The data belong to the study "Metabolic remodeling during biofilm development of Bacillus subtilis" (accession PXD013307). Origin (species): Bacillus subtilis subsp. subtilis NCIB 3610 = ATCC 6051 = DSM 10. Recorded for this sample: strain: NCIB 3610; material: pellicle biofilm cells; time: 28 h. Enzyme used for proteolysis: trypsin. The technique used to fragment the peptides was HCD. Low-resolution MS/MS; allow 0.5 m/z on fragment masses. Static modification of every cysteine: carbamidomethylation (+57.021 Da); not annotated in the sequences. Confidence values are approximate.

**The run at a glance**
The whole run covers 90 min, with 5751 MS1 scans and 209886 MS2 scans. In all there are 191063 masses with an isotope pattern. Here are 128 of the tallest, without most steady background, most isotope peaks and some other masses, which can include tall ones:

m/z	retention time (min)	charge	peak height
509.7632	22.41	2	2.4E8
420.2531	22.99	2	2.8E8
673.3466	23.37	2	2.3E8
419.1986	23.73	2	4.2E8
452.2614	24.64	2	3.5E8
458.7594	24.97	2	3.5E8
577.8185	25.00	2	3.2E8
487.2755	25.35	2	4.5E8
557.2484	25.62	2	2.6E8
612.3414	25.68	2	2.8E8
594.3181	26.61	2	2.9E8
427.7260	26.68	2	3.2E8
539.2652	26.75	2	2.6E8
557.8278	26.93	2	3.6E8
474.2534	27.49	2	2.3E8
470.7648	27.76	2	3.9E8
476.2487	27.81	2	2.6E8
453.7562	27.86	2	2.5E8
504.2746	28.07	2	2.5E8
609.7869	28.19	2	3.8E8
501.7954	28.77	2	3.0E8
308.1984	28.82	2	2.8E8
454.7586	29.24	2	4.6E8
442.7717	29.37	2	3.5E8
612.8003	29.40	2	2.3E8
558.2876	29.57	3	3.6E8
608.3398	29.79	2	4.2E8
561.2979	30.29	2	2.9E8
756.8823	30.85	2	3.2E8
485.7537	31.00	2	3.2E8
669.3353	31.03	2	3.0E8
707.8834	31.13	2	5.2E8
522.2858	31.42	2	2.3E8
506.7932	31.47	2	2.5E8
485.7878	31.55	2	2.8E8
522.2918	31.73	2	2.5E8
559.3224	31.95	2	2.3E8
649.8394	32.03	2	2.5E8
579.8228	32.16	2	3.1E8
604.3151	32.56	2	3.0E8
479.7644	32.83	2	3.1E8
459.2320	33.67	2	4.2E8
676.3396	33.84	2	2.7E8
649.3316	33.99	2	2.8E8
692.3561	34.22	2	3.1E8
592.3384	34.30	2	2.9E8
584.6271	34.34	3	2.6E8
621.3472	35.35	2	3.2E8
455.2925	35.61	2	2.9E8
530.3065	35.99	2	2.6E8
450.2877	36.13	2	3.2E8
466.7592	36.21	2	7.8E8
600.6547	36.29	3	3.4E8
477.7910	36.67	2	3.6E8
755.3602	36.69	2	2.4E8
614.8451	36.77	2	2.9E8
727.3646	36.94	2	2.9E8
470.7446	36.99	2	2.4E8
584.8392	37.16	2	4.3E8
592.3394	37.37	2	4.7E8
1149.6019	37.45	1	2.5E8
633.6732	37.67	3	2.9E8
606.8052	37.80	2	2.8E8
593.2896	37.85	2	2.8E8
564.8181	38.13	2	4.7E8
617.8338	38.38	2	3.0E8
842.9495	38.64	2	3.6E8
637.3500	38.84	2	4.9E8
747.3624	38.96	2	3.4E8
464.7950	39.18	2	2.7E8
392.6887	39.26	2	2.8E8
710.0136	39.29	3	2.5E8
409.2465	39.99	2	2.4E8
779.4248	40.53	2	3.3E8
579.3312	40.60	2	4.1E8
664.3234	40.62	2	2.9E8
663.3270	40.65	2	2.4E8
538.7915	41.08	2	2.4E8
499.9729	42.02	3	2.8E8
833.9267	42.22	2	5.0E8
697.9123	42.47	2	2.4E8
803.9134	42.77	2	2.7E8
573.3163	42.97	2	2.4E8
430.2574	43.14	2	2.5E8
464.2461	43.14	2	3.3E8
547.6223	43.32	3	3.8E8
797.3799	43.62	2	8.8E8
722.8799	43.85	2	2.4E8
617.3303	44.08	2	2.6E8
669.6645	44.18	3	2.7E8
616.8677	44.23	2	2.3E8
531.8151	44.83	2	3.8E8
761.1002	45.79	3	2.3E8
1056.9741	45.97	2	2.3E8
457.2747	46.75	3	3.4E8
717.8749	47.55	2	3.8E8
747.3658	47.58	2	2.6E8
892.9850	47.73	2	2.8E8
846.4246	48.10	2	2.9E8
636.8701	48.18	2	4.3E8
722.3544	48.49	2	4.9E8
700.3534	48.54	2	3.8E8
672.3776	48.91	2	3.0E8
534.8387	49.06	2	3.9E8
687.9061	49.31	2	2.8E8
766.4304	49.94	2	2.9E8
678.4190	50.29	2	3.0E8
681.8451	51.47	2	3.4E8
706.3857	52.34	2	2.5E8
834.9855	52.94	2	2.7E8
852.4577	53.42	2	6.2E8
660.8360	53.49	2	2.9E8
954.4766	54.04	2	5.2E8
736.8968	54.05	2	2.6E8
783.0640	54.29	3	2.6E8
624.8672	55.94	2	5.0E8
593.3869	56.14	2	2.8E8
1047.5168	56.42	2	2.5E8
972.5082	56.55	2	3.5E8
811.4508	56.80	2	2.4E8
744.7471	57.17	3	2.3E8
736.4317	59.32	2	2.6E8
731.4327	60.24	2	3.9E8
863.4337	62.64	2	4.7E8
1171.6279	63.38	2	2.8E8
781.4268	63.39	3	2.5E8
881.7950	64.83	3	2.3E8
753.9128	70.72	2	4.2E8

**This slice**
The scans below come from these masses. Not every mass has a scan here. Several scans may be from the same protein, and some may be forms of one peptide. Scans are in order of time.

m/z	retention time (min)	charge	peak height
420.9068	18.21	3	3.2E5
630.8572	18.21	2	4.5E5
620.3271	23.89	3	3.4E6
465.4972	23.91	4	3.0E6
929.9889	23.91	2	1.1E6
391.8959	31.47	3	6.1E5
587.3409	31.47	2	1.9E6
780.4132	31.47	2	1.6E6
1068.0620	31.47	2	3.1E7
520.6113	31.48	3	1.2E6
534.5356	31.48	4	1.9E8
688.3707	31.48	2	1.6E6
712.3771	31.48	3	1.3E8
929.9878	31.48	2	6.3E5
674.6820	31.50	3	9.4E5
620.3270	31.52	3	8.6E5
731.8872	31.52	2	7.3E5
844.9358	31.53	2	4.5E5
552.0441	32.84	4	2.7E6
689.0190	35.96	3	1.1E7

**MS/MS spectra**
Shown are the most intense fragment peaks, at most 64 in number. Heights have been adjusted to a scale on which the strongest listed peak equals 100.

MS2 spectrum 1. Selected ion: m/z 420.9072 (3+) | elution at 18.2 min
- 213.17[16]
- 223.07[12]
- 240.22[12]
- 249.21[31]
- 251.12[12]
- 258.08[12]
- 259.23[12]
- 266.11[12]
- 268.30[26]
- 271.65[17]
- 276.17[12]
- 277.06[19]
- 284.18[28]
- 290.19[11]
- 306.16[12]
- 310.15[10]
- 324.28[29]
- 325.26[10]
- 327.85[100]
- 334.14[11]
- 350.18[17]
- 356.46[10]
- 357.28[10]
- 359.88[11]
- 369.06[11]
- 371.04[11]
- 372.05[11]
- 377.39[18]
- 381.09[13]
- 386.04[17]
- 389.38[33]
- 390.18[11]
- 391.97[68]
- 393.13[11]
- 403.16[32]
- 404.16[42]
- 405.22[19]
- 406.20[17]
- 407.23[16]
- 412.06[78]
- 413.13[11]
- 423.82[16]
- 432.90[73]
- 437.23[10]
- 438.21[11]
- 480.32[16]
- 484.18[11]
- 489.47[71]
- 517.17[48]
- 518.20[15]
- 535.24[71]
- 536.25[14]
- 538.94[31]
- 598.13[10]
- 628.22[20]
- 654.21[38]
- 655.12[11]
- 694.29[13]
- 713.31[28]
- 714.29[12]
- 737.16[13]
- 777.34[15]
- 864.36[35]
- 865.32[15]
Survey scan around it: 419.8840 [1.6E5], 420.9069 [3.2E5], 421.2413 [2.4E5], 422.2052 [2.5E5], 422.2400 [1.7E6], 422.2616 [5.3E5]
Rank 1: SPVLSGGKPGPHK
Est. probability: 99%
Ion assignments: b3-H2O or y2-H2O = 266.11; y2 or b3 = 284.18; y3 = 381.09; y8++ = 389.38; y12+++ = 391.97; b9++ = 412.06; y9++ = 432.90; y4 = 438.21; b5 = 484.18; y10++ or b11++ = 489.47; y5-H2O = 517.17; y5-H2O iso1 = 518.20; y5 = 535.24; y5 iso1 = 536.25; y11++ = 538.94; y8 = 777.34; y9 = 864.36; y9 iso1 = 865.32

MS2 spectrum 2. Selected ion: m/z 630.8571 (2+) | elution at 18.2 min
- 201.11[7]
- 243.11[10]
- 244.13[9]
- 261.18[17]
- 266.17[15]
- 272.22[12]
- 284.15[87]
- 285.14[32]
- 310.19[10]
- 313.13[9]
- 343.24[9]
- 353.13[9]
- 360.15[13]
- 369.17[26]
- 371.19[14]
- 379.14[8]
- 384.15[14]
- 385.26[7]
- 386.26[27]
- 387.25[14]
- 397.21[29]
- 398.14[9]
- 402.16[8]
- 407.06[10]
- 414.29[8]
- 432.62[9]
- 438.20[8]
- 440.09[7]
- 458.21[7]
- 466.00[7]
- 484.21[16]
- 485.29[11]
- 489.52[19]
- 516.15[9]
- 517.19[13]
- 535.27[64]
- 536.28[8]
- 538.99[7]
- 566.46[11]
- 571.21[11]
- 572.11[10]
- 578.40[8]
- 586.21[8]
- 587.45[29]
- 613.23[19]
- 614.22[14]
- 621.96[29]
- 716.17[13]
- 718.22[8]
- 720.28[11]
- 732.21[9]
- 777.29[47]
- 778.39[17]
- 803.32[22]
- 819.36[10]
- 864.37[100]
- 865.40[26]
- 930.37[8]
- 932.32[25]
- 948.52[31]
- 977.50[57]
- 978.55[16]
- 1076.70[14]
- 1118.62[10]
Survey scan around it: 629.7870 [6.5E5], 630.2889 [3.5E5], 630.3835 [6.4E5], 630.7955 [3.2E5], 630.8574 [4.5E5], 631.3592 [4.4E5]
Same neutral mass as scan 1, at another charge and at about the same time. The peaks in common include scan 1's b5, y4, y5, y8, y9 and y11++.
Rank 1: SPVLSGGKPGPHK
Est. probability: 99%
Ion assignments: y2-H2O or b3-H2O = 266.17; y2 or b3 = 284.15; a4 = 369.17; b4-H2O = 379.14; b4 = 397.21; b4 iso1 = 398.14; y4 = 438.20; b5 = 484.21; y10++ or b11++ = 489.52; y5-H2O = 517.19; y5 = 535.27; y5 iso1 = 536.28; y11++ = 538.99; y12-H2O++ = 578.40; y12++ = 587.45; parent-H2O++ = 621.96; y7 = 720.28; y8 = 777.29; y8 iso1 = 778.39; y9 = 864.37; y9 iso1 = 865.40; y10 = 977.50; y10 iso1 = 978.55; y11 = 1076.70

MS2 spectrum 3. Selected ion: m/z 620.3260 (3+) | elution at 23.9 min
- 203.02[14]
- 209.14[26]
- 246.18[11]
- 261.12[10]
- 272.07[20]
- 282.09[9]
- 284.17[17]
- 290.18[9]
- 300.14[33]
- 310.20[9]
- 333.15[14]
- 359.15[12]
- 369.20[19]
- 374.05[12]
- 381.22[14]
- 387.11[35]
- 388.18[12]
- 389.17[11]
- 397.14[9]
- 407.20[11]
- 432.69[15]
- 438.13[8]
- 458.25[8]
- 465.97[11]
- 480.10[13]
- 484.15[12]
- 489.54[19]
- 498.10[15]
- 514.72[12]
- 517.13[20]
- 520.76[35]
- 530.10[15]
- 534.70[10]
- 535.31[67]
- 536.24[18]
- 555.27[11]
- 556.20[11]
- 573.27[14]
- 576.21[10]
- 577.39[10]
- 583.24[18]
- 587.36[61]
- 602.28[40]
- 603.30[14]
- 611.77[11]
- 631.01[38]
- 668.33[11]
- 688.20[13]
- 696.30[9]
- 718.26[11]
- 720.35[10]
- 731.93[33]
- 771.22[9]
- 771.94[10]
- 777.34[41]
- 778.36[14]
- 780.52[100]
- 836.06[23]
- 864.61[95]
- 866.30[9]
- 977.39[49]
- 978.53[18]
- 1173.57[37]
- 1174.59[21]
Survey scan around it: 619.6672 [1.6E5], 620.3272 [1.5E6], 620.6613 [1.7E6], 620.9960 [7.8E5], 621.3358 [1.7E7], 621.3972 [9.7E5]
Against scan 1, the neutral mass is about 598.26 Da heavier. The peaks in common include scan 1's y3, y4, y5, y8 and y9. Shifted by that mass, divided by the ion's charge: that scan's y9++ to 731.93 (y15++ here).
Rank 1: AVEPSDSPVLSGGKPGPHK
Est. probability: 99%
Ion assignments: a3 = 272.07; b3-H2O = 282.09; y2 = 284.17; b3 = 300.14; a4 = 369.20; y3 = 381.22; b4 = 397.14; y9++ or b9-H2O++ = 432.69; y4 = 438.13; b5 = 484.15; y10++ or b10-H2O++ = 489.54; b10++ = 498.10; y16+++ = 520.76; y5 = 535.31; y5 iso1 = 536.24; y12++ = 587.36; y13++ = 631.01; b7-H2O = 668.33; y7 = 720.35; y15++ = 731.93; y8 = 777.34; y8 iso1 = 778.36; y16++ = 780.52; y9 = 864.61; y10 = 977.39; y10 iso1 = 978.53; y12 = 1173.57; y12 iso1 = 1174.59

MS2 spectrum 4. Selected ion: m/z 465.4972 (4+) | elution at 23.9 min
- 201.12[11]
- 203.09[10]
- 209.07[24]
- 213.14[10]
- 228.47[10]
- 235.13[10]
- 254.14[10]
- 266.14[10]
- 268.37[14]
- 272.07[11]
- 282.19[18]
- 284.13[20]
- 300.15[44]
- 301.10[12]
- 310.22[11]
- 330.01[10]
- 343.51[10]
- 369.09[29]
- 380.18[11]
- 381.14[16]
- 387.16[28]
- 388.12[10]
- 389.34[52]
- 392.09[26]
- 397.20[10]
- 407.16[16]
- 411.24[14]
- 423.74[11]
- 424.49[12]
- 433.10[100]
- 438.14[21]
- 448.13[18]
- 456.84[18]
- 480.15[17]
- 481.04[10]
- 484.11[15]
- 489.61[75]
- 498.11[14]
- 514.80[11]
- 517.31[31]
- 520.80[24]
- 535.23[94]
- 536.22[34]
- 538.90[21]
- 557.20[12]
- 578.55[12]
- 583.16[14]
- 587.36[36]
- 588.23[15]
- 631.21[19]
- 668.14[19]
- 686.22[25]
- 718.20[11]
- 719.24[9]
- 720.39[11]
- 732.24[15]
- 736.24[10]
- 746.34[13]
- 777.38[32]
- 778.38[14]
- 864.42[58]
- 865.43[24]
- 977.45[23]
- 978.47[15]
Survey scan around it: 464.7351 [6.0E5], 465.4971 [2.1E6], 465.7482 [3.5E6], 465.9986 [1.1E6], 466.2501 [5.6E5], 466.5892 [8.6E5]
The same neutral mass as scan 3, at another charge and at about the same time. Recurring here: that scan's y3, y4, y5, y7, y8, y9, y10 and y12++.
Rank 1: AVEPSDSPVLSGGKPGPHK
Est. probability: 99%
Ion assignments: y2-H2O = 266.14; a3 = 272.07; y2 = 284.13; b3 = 300.15; y3 = 381.14; y8++ = 389.34; b4 = 397.20; y4 = 438.14; b5 = 484.11; b10++ = 498.11; y5-H2O = 517.31; y5 = 535.23; y5 iso1 = 536.22; y11++ = 538.90; y12++ = 587.36; b7 = 686.22; y7 = 720.39; y8 = 777.38; y8 iso1 = 778.38; y9 = 864.42; y9 iso1 = 865.43; y10 = 977.45; y10 iso1 = 978.47

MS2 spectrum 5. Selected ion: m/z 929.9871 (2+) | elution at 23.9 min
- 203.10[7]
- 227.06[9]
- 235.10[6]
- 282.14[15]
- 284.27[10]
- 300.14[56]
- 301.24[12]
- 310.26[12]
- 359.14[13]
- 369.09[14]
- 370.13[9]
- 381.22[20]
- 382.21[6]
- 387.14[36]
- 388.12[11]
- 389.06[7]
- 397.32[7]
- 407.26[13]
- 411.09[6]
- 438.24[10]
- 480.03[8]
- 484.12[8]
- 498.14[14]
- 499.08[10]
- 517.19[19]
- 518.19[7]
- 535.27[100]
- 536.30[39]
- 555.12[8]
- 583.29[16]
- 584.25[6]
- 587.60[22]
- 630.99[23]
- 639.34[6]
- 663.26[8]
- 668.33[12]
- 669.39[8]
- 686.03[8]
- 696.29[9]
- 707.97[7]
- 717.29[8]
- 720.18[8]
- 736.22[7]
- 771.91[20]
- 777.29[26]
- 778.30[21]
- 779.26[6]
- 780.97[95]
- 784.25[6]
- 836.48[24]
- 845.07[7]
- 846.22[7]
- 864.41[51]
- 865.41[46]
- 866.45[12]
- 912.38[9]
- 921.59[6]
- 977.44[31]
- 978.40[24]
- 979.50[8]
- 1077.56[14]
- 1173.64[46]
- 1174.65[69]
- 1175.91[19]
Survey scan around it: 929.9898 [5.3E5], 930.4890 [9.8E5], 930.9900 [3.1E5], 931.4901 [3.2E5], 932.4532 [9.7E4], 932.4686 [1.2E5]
Same neutral mass as scan 4, at another charge and at about the same time. Shared peaks include scan 4's y2, y3, y4, y5, y8, y9, y10 and y12++.
Rank 1: AVEPSDSPVLSGGKPGPHK
Est. probability: 98%
Ion assignments: b3-H2O = 282.14; y2 = 284.27; b3 = 300.14; a4 = 369.09; y3 = 381.22; y3 iso1 = 382.21; b4 = 397.32; y4 = 438.24; b5 = 484.12; y5-H2O = 517.19; y5 = 535.27; y5 iso1 = 536.30; y12++ = 587.60; y13++ = 630.99; y6 or b14++ = 663.26; b7-H2O = 668.33; y8 = 777.29; y17++ = 845.07; y9 = 864.41; y10 = 977.44; y10 iso1 = 978.40; y12 = 1173.64

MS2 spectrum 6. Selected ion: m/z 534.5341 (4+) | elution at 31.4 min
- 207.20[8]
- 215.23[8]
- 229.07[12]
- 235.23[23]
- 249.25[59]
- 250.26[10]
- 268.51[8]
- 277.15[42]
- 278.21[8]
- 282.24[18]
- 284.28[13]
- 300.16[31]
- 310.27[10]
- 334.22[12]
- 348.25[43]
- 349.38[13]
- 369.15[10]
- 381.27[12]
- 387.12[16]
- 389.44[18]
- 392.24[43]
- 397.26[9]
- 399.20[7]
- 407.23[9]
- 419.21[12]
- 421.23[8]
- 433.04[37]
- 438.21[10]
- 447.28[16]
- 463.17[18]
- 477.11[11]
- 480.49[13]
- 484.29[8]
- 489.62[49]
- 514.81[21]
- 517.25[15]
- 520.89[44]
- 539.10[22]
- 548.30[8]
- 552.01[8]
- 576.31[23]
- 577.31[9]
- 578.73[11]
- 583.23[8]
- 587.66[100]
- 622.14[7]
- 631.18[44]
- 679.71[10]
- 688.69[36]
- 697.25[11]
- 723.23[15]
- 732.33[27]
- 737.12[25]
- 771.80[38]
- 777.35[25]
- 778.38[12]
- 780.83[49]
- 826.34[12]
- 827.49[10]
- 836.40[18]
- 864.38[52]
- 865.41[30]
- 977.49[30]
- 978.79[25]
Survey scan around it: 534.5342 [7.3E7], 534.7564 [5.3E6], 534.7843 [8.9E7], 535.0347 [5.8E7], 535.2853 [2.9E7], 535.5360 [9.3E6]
Relative to scan 4, this peptide measures about 276.15 Da heavier. The peaks in common include that scan's y3, y4, y8, y8++, y9, y10, y11++ and y12++. Moved by the same mass: scan 4's b3 to 576.31 (b5 here).
Rank 1: IYAVEPSDSPVLSGGKPGPHK
Est. probability: 99%
Ion assignments: a2 = 249.25; y5++ = 268.51; b2 = 277.15; y2 = 284.28; b3 = 348.25; y3 = 381.27; y8++ = 389.44; y12+++ = 392.24; a4 = 419.21; y4-NH3 or y13+++ = 421.23; y4 = 438.21; b4 = 447.28; y10++ = 489.62; y5-H2O = 517.25; y16+++ = 520.89; y11++ = 539.10; a5 = 548.30; b5 = 576.31; b5 iso1 = 577.31; y12++ = 587.66; y13++ = 631.18; y14++ = 688.69; a7 or y15++ = 732.33; b15++ = 737.12; y8 = 777.35; y8 iso1 = 778.38; y16++ = 780.83; y9 = 864.38; y9 iso1 = 865.41; y10 = 977.49

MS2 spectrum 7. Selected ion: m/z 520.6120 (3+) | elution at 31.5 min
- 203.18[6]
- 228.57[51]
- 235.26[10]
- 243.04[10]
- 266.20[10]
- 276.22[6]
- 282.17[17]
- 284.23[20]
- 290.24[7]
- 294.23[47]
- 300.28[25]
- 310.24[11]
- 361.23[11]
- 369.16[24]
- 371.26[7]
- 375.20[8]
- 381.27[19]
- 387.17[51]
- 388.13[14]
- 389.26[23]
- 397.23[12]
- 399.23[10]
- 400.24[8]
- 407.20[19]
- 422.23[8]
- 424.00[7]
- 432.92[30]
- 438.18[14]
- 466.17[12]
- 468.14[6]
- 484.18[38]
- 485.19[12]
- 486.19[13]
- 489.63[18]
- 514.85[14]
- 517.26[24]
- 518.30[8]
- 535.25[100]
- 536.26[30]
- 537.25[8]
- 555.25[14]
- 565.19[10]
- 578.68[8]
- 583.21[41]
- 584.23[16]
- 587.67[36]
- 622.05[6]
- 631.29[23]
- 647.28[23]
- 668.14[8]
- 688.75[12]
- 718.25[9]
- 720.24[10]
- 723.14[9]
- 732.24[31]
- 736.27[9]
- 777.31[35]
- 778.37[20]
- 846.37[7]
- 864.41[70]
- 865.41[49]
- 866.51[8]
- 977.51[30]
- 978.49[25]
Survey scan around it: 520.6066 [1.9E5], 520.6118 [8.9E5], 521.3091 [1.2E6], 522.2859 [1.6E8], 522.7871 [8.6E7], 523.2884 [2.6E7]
Relative to scan 1, the neutral mass is about 299.11 Da heavier. Recurring here: scan 1's y3, y4, y5, y8, y8++, y9 and y9++.
Rank 1: PSDSPVLSGGKPGPHK
Est. probability: 99%
Ion assignments: y2 = 284.23; b4-H2O = 369.16; y3 = 381.27; b4 = 387.17; b4 iso1 = 388.13; y8++ = 389.26; y9++ = 432.92; y4 = 438.18; b5-H2O = 466.17; b5 = 484.18; b5 iso1 = 485.19; parent-H2O+++ = 514.85; y5-H2O = 517.26; y5 = 535.25; y5 iso1 = 536.26; a6 = 555.25; b6-H2O = 565.19; b6 = 583.21; b6 iso1 = 584.23; y12++ = 587.67; y13-H2O++ = 622.05; y13++ = 631.29; y7 = 720.24; y15++ = 732.24; y8 = 777.31; y8 iso1 = 778.37; y9-H2O = 846.37; y9 = 864.41; y9 iso1 = 865.41; y10 = 977.51

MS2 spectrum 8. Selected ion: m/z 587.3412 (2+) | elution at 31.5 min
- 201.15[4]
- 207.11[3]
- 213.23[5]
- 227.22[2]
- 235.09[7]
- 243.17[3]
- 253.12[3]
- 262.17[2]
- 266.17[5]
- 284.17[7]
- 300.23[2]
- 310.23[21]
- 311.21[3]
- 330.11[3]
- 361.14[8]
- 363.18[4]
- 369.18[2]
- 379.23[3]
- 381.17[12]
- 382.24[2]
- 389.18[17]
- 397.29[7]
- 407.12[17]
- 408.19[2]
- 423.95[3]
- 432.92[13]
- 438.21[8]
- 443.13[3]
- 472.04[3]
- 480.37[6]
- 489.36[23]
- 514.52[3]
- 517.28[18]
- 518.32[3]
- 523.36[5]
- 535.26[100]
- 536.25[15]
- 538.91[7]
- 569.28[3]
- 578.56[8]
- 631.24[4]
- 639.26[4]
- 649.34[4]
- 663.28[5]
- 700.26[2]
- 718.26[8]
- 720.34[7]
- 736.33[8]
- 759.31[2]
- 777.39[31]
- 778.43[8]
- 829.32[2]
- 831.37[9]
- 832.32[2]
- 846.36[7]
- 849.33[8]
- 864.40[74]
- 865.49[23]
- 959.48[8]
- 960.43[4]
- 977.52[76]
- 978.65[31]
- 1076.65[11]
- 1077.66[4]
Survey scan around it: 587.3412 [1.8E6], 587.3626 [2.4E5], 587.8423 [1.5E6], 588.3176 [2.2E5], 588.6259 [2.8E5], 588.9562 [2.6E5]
Relative to scan 2, this peptide measures about 87.03 Da lighter. Shared peaks include scan 2's y4, y5, y7, y8, y9, y10, y11 and y11++. Moved by the same mass: that scan's b4 to 310.23 (b3 here), b5 to 397.29 (b4 here).
Rank 1: PVLSGGKPGPHK
Est. probability: 99%
Ion assignments: y2-H2O = 266.17; y2 = 284.17; b3 = 310.23; y3-H2O = 363.18; a4 = 369.18; b4-H2O = 379.23; y3 = 381.17; y3 iso1 = 382.24; y8++ = 389.18; b4 = 397.29; y9++ = 432.92; y4 = 438.21; y10++ = 489.36; y5-H2O = 517.28; y5 = 535.26; y5 iso1 = 536.25; y11++ = 538.91; parent-H2O++ = 578.56; b7 = 639.26; y6 = 663.28; b8-H2O = 718.26; y7 = 720.34; b8 = 736.33; y8 = 777.39; y8 iso1 = 778.43; y9-H2O = 846.36; y9 = 864.40; y9 iso1 = 865.49; y10-H2O = 959.48; y10 = 977.52; y10 iso1 = 978.65; y11 = 1076.65; y11 iso1 = 1077.66

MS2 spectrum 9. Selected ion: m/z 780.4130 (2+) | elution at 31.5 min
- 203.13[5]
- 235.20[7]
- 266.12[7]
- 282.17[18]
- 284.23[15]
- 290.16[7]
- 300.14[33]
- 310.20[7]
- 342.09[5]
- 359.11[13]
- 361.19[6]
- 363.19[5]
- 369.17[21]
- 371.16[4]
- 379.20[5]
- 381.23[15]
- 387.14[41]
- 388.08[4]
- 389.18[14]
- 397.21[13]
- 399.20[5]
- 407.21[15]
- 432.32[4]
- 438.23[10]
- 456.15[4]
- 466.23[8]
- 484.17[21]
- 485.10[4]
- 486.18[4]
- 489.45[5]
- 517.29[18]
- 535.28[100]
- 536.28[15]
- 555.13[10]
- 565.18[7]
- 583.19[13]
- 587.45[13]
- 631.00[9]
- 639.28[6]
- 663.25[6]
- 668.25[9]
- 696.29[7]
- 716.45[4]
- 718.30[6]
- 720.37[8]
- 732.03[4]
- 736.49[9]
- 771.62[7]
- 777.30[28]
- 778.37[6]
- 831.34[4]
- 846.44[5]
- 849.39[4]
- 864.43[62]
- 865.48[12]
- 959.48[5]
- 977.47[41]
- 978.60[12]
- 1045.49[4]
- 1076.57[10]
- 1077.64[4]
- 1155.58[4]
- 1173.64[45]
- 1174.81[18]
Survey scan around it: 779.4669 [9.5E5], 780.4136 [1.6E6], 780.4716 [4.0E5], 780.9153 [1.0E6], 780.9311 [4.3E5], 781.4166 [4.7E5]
Same neutral mass as scan 7, at another charge and at about the same time. Shared peaks include scan 7's y7, y8, y8++, y9, y10, y12++, y13++ and y15++.
Rank 1: PSDSPVLSGGKPGPHK
Est. probability: 99%
Ion assignments: y2-H2O = 266.12; b3-H2O = 282.17; y2 = 284.23; b3 = 300.14; a4 = 359.11; y3-H2O = 363.19; b4-H2O = 369.17; y3 = 381.23; b4 = 387.14; b4 iso1 = 388.08; y8++ = 389.18; y4 = 438.23; a5 = 456.15; b5-H2O = 466.23; b5 = 484.17; b5 iso1 = 485.10; y10++ = 489.45; y5-H2O = 517.29; y5 = 535.28; y5 iso1 = 536.28; b6-H2O = 565.18; b6 = 583.19; y12++ = 587.45; y13++ = 631.00; y6 = 663.25; a7 = 668.25; b7 = 696.29; y7 = 720.37; y15++ = 732.03; y8 = 777.30; y8 iso1 = 778.37; y9-H2O = 846.44; y9 = 864.43; y9 iso1 = 865.48; y10-H2O = 959.48; y10 = 977.47; y10 iso1 = 978.60; y11 = 1076.57; y11 iso1 = 1077.64; y12-H2O = 1155.58; y12 = 1173.64; y12 iso1 = 1174.81

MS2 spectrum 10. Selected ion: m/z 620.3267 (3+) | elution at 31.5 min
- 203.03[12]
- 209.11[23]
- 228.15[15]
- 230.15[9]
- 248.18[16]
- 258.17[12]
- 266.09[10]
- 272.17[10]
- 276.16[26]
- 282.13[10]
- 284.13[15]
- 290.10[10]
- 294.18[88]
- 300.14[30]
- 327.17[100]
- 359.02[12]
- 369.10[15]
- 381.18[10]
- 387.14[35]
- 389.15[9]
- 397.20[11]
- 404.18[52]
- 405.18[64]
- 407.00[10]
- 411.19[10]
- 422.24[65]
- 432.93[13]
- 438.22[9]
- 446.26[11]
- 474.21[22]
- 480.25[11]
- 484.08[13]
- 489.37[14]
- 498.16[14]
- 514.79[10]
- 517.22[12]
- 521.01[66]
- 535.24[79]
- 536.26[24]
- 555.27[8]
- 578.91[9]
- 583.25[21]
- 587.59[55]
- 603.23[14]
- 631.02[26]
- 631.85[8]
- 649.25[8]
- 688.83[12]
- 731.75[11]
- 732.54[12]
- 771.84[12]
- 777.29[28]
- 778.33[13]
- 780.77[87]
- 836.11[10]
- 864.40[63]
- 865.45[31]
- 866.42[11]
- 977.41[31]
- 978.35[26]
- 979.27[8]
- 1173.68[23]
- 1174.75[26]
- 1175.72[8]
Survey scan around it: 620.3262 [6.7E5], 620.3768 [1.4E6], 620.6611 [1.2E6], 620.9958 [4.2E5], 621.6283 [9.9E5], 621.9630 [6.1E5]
Same neutral mass as scan 5, at another charge, but 8 min later. The peaks in common include that scan's y4, y5, y8, y9, y10, y12, y12++ and y13++.
Rank 1: AVEPSDSPVLSGGKPGPHK
Est. probability: 99%
Ion assignments: y2-H2O = 266.09; a3 = 272.17; b3-H2O = 282.13; y2 = 284.13; b3 = 300.14; y3 = 381.18; y8++ = 389.15; b4 = 397.20; y9++ or b9-H2O++ = 432.93; y4 = 438.22; b5 = 484.08; y10++ or b10-H2O++ = 489.37; b10++ = 498.16; y5-H2O = 517.22; y5 = 535.24; y5 iso1 = 536.26; y12++ = 587.59; y13++ = 631.02; y14++ = 688.83; y15++ = 731.75; y8 = 777.29; y8 iso1 = 778.33; y16++ = 780.77; y9 = 864.40; y9 iso1 = 865.45; y10 = 977.41; y12 = 1173.68

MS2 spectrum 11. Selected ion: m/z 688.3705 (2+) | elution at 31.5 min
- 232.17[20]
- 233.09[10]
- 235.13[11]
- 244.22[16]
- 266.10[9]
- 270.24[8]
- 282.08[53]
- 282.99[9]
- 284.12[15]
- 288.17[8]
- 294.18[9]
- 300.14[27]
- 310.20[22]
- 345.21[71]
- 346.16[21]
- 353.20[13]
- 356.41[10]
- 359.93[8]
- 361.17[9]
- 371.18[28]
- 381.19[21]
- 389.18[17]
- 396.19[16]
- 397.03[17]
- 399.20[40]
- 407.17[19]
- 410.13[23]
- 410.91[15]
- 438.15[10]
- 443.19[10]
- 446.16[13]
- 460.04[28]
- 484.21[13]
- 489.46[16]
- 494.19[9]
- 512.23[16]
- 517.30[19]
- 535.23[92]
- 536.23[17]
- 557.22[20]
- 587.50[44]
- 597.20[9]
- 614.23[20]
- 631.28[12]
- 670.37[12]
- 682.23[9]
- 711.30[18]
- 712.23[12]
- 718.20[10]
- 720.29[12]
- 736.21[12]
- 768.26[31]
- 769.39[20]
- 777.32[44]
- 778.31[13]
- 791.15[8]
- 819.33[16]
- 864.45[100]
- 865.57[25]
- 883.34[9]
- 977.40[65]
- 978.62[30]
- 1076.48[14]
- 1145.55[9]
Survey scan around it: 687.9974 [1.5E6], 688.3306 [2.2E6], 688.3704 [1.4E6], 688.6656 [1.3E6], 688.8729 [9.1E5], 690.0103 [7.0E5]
Compared with scan 1, the neutral mass is about 115.03 Da heavier. Shared peaks include that scan's y4, y5, y8, y8++ and y9.
Rank 1: DSPVLSGGKPGPHK
Est. probability: 99%
Ion assignments: y2-H2O = 266.10; b3-H2O = 282.08; y2 = 284.12; b3 = 300.14; a4 = 371.18; y3 or b4-H2O = 381.19; y8++ = 389.18; b4 = 399.20; y4 = 438.15; a5 = 484.21; b5-H2O = 494.19; b5 = 512.23; y5-H2O = 517.30; y5 = 535.23; y5 iso1 = 536.23; y12++ = 587.50; y7 = 720.29; y8 = 777.32; y8 iso1 = 778.31; y9 = 864.45; y9 iso1 = 865.57; y10 = 977.40; y11 = 1076.48

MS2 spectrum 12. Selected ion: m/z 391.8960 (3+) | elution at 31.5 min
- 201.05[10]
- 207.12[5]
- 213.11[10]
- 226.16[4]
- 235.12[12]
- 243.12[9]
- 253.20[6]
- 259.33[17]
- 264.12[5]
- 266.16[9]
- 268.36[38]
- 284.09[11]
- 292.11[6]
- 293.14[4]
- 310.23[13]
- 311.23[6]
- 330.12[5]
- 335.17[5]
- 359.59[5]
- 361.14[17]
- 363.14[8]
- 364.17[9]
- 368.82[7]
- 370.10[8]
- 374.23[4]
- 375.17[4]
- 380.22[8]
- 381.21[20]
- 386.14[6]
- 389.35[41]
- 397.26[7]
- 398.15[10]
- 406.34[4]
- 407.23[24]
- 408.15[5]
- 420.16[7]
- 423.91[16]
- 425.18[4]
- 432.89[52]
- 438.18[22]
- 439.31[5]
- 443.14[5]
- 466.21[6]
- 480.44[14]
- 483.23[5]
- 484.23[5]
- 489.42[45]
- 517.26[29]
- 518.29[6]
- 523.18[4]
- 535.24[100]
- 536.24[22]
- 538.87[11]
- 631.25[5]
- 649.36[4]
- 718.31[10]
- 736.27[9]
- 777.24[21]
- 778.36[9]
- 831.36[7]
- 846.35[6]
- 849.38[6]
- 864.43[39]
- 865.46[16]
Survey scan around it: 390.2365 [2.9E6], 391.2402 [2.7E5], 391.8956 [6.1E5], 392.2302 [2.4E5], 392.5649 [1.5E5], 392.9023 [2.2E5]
The same neutral mass as scan 8, at another charge and at about the same time. Recurring here: that scan's y4, y5, y8, y8++, y9, y9++, y10++ and y11++.
Rank 1: PVLSGGKPGPHK
Est. probability: 99%
Ion assignments: y2-H2O = 266.16; y5++ = 268.36; y2 = 284.09; b3-H2O = 292.11; b3 = 310.23; y7++ = 361.14; y3-H2O = 363.14; y3-NH3 = 364.17; b8++ = 368.82; y3 = 381.21; y8++ = 389.35; y4-H2O = 420.16; y9++ = 432.89; y4 = 438.18; y4 iso1 = 439.31; y10++ = 489.42; y5-H2O = 517.26; y5 = 535.24; y5 iso1 = 536.24; y11++ = 538.87; b8 = 736.27; y8 = 777.24; y8 iso1 = 778.36; y9 = 864.43; y9 iso1 = 865.46

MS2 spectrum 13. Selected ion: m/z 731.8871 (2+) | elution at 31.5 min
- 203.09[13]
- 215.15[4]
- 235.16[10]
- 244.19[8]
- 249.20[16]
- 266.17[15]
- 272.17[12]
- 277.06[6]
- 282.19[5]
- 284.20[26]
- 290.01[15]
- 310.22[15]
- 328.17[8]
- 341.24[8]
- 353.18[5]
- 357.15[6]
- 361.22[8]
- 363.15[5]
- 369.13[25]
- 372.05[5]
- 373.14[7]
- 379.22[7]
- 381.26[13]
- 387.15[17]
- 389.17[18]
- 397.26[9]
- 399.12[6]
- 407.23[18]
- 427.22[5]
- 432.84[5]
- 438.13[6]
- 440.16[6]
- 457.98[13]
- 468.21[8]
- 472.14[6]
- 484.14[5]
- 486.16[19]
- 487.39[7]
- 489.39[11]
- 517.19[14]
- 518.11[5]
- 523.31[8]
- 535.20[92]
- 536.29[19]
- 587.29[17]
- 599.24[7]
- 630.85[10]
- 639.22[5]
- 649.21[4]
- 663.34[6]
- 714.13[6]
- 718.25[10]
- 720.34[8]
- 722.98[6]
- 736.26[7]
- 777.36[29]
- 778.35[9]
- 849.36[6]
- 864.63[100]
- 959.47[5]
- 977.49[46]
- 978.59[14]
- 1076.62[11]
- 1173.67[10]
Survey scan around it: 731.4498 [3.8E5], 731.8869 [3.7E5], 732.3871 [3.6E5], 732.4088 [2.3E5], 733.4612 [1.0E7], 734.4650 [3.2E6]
Compared with scan 11, the neutral mass is about 87.03 Da heavier. The two peak together, so the shorter may have broken off the longer in the ion source. Recurring here: that scan's y5, y7, y8, y8++, y9, y10, y11 and y12++. Moved by the same mass: scan 11's b3 to 387.15 (b4 here), b4 to 486.16 (b5 here), b5 to 599.24 (b6 here).
Rank 1: SDSPVLSGGKPGPHK
Est. probability: 99%
Ion assignments: b2 = 203.09; y2-H2O = 266.17; b3-H2O = 272.17; y2 = 284.20; b3 = 290.01; y3-H2O = 363.15; b4-H2O = 369.13; y3 = 381.26; b4 = 387.15; y8++ = 389.17; y9++ = 432.84; y4 = 438.13; b5-H2O = 468.21; b5 = 486.16; y10++ = 489.39; y5-H2O = 517.19; y5-H2O iso1 = 518.11; y5 = 535.20; y5 iso1 = 536.29; y12++ = 587.29; b6 = 599.24; y13++ = 630.85; y6 = 663.34; y7 = 720.34; parent-H2O++ = 722.98; y8 = 777.36; y8 iso1 = 778.35; y9 = 864.63; y10-H2O = 959.47; y10 = 977.49; y10 iso1 = 978.59; y11 = 1076.62; y12 = 1173.67

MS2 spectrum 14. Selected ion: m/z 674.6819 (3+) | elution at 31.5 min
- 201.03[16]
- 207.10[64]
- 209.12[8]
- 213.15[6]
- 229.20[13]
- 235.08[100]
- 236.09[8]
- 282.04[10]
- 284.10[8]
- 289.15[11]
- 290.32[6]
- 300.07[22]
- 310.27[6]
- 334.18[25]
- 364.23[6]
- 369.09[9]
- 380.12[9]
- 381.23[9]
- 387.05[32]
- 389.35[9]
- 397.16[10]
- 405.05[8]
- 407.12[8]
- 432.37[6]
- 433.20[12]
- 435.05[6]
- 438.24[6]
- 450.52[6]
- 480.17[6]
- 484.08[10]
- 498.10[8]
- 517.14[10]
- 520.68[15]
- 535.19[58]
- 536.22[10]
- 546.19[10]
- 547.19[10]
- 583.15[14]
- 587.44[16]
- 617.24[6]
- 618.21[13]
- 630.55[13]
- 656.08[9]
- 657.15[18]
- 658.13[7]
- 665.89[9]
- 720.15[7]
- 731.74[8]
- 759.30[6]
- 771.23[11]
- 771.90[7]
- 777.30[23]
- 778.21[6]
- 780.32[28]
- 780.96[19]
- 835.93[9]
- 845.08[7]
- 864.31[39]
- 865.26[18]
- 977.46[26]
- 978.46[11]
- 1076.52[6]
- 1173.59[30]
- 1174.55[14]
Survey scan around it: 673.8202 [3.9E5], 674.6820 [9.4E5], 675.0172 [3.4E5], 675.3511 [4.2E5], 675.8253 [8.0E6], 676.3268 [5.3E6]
Relative to scan 6, the neutral mass is about 113.08 Da lighter. The two peak together, so the shorter may have broken off the longer in the ion source. The peaks in common include scan 6's y2, y4, y8, y8++, y9, y10, y12++ and y16+++. Moved by the same mass: scan 6's b3 to 235.08 (b2 here), b4 to 334.18 (b3 here).
Rank 1: YAVEPSDSPVLSGGKPGPHK
Est. probability: 99%
Ion assignments: a2 = 207.10; b2 = 235.08; y2 = 284.10; b3 = 334.18; y3-NH3 = 364.23; y8++ = 389.35; y4 = 438.24; y10-H2O++ = 480.17; y5-H2O = 517.14; y16+++ = 520.68; y5 = 535.19; y5 iso1 = 536.22; y12++ = 587.44; y7 = 720.15; y15++ = 731.74; y8-H2O = 759.30; y8 = 777.30; y8 iso1 = 778.21; y16++ = 780.32; y17++ = 845.08; y9 = 864.31; y9 iso1 = 865.26; y10 = 977.46; y10 iso1 = 978.46; y11 = 1076.52; y12 = 1173.59; y12 iso1 = 1174.55

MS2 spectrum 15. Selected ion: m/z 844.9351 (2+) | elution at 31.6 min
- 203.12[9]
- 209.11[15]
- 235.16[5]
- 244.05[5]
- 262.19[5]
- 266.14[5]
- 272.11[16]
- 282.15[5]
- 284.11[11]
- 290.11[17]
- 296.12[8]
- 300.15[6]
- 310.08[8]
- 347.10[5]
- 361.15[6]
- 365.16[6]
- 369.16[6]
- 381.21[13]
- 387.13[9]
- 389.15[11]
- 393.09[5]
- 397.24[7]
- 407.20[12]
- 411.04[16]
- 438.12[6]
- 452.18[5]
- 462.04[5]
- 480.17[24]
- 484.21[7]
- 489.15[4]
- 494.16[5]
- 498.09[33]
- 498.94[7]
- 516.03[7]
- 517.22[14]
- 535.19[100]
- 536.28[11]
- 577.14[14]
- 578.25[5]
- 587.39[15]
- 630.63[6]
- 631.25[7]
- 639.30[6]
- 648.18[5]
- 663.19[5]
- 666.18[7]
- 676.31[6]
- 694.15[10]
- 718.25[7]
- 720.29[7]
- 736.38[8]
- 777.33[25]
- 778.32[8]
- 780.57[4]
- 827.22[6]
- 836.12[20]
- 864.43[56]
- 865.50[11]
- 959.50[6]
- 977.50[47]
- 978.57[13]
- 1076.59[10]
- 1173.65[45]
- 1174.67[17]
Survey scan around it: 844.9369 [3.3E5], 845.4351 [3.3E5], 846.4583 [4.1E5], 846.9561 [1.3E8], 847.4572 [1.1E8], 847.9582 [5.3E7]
Compared with scan 7, the neutral mass is about 129.04 Da heavier. Recurring here: scan 7's y4, y5, y7, y8, y8++, y9, y10 and y12++. Shifted by that mass: that scan's b4 to 516.03 (b5 here).
Rank 1: EPSDSPVLSGGKPGPHK
Est. probability: 99%
Ion assignments: b2-H2O = 209.11; y2-H2O = 266.14; y2 = 284.11; b3-H2O = 296.12; y3 = 381.21; y8++ = 389.15; b4-H2O = 411.04; y4 = 438.12; b5-H2O = 498.09; b5-H2O iso1 = 498.94; b5 = 516.03; y5-H2O = 517.22; y5 = 535.19; y5 iso1 = 536.28; y12++ = 587.39; y7 = 720.29; y8 = 777.33; y8 iso1 = 778.32; parent-H2O++ = 836.12; y9 = 864.43; y9 iso1 = 865.50; y10-H2O = 959.50; y10 = 977.50; y10 iso1 = 978.57; y11 = 1076.59; y12 = 1173.65; y12 iso1 = 1174.67

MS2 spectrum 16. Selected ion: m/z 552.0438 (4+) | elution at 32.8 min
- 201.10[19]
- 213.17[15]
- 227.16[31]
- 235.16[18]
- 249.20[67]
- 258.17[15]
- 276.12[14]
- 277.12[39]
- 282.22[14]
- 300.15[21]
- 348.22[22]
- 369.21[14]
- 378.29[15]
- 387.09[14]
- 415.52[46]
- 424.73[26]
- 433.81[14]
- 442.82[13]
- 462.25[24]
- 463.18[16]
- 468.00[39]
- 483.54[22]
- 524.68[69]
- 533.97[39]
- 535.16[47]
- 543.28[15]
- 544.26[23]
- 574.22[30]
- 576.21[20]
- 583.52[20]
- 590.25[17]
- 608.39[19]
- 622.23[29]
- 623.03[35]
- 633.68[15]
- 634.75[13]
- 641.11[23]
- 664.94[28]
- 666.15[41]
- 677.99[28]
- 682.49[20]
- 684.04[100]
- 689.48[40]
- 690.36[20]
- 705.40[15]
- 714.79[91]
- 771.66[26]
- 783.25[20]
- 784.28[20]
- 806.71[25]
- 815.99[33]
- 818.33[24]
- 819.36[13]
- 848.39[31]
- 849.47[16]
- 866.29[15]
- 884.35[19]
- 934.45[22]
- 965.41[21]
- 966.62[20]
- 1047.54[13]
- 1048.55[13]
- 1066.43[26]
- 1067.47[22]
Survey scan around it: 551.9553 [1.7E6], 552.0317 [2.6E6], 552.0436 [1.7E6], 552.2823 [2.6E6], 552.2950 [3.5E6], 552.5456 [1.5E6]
Compared with scan 6, this peptide measures about 70.04 Da heavier. The peaks in common include scan 6's b2, b3 and b5. Moved by the same mass, divided by the ion's charge: scan 6's y9 to 934.45, y10 to 1047.54, y10++ to 524.68, y11++ to 574.22, y12++ to 622.23.
Rank 1: IYAVEPSDSPVLSGGK(but)PGPHK
Est. probability: 80%
Ion assignments: a2 = 249.20; b2 = 277.12; b3 = 348.22; y12+++ = 415.52; y9++ = 468.00; y10++ = 524.68; y5 = 535.16; y16+++ = 544.26; y11++ = 574.22; b5 = 576.21; y12++ = 622.23; y13++ = 666.15; b17++ = 884.35; y9 = 934.45; y19++ = 965.41; y10 = 1047.54

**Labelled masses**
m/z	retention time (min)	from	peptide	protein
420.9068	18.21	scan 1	SPVLSGGKPGPHK	cysK
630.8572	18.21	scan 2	SPVLSGGKPGPHK	cysK
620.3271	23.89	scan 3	AVEPSDSPVLSGGKPGPHK	cysK
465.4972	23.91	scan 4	AVEPSDSPVLSGGKPGPHK	cysK
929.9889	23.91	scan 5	AVEPSDSPVLSGGKPGPHK	cysK
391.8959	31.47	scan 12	PVLSGGKPGPHK	cysK
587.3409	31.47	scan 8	PVLSGGKPGPHK	cysK
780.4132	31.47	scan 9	PSDSPVLSGGKPGPHK	cysK
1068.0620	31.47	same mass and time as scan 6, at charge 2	IYAVEPSDSPVLSGGKPGPHK	cysK
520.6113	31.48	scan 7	PSDSPVLSGGKPGPHK	cysK
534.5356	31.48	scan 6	IYAVEPSDSPVLSGGKPGPHK	cysK
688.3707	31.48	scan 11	DSPVLSGGKPGPHK	cysK
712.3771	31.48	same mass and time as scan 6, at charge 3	IYAVEPSDSPVLSGGKPGPHK	cysK
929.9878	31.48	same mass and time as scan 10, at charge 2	AVEPSDSPVLSGGKPGPHK	cysK
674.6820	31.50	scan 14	YAVEPSDSPVLSGGKPGPHK	cysK
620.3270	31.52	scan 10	AVEPSDSPVLSGGKPGPHK	cysK
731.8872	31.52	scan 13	SDSPVLSGGKPGPHK	cysK
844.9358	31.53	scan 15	EPSDSPVLSGGKPGPHK	cysK
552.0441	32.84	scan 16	IYAVEPSDSPVLSGGK(but)PGPHK (uncertain)	cysK, if the peptide is right
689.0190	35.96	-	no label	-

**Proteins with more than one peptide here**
- Scans 1, 2, 3, 4, 5, 6, 7, 8, 9, 10, 11, 12, 13, 14 and 15: 9 peptides of Cysteine synthase (cysK, P37887). These scans cover residues 200-220 of its 308 residues. Scan 16 may belong here too.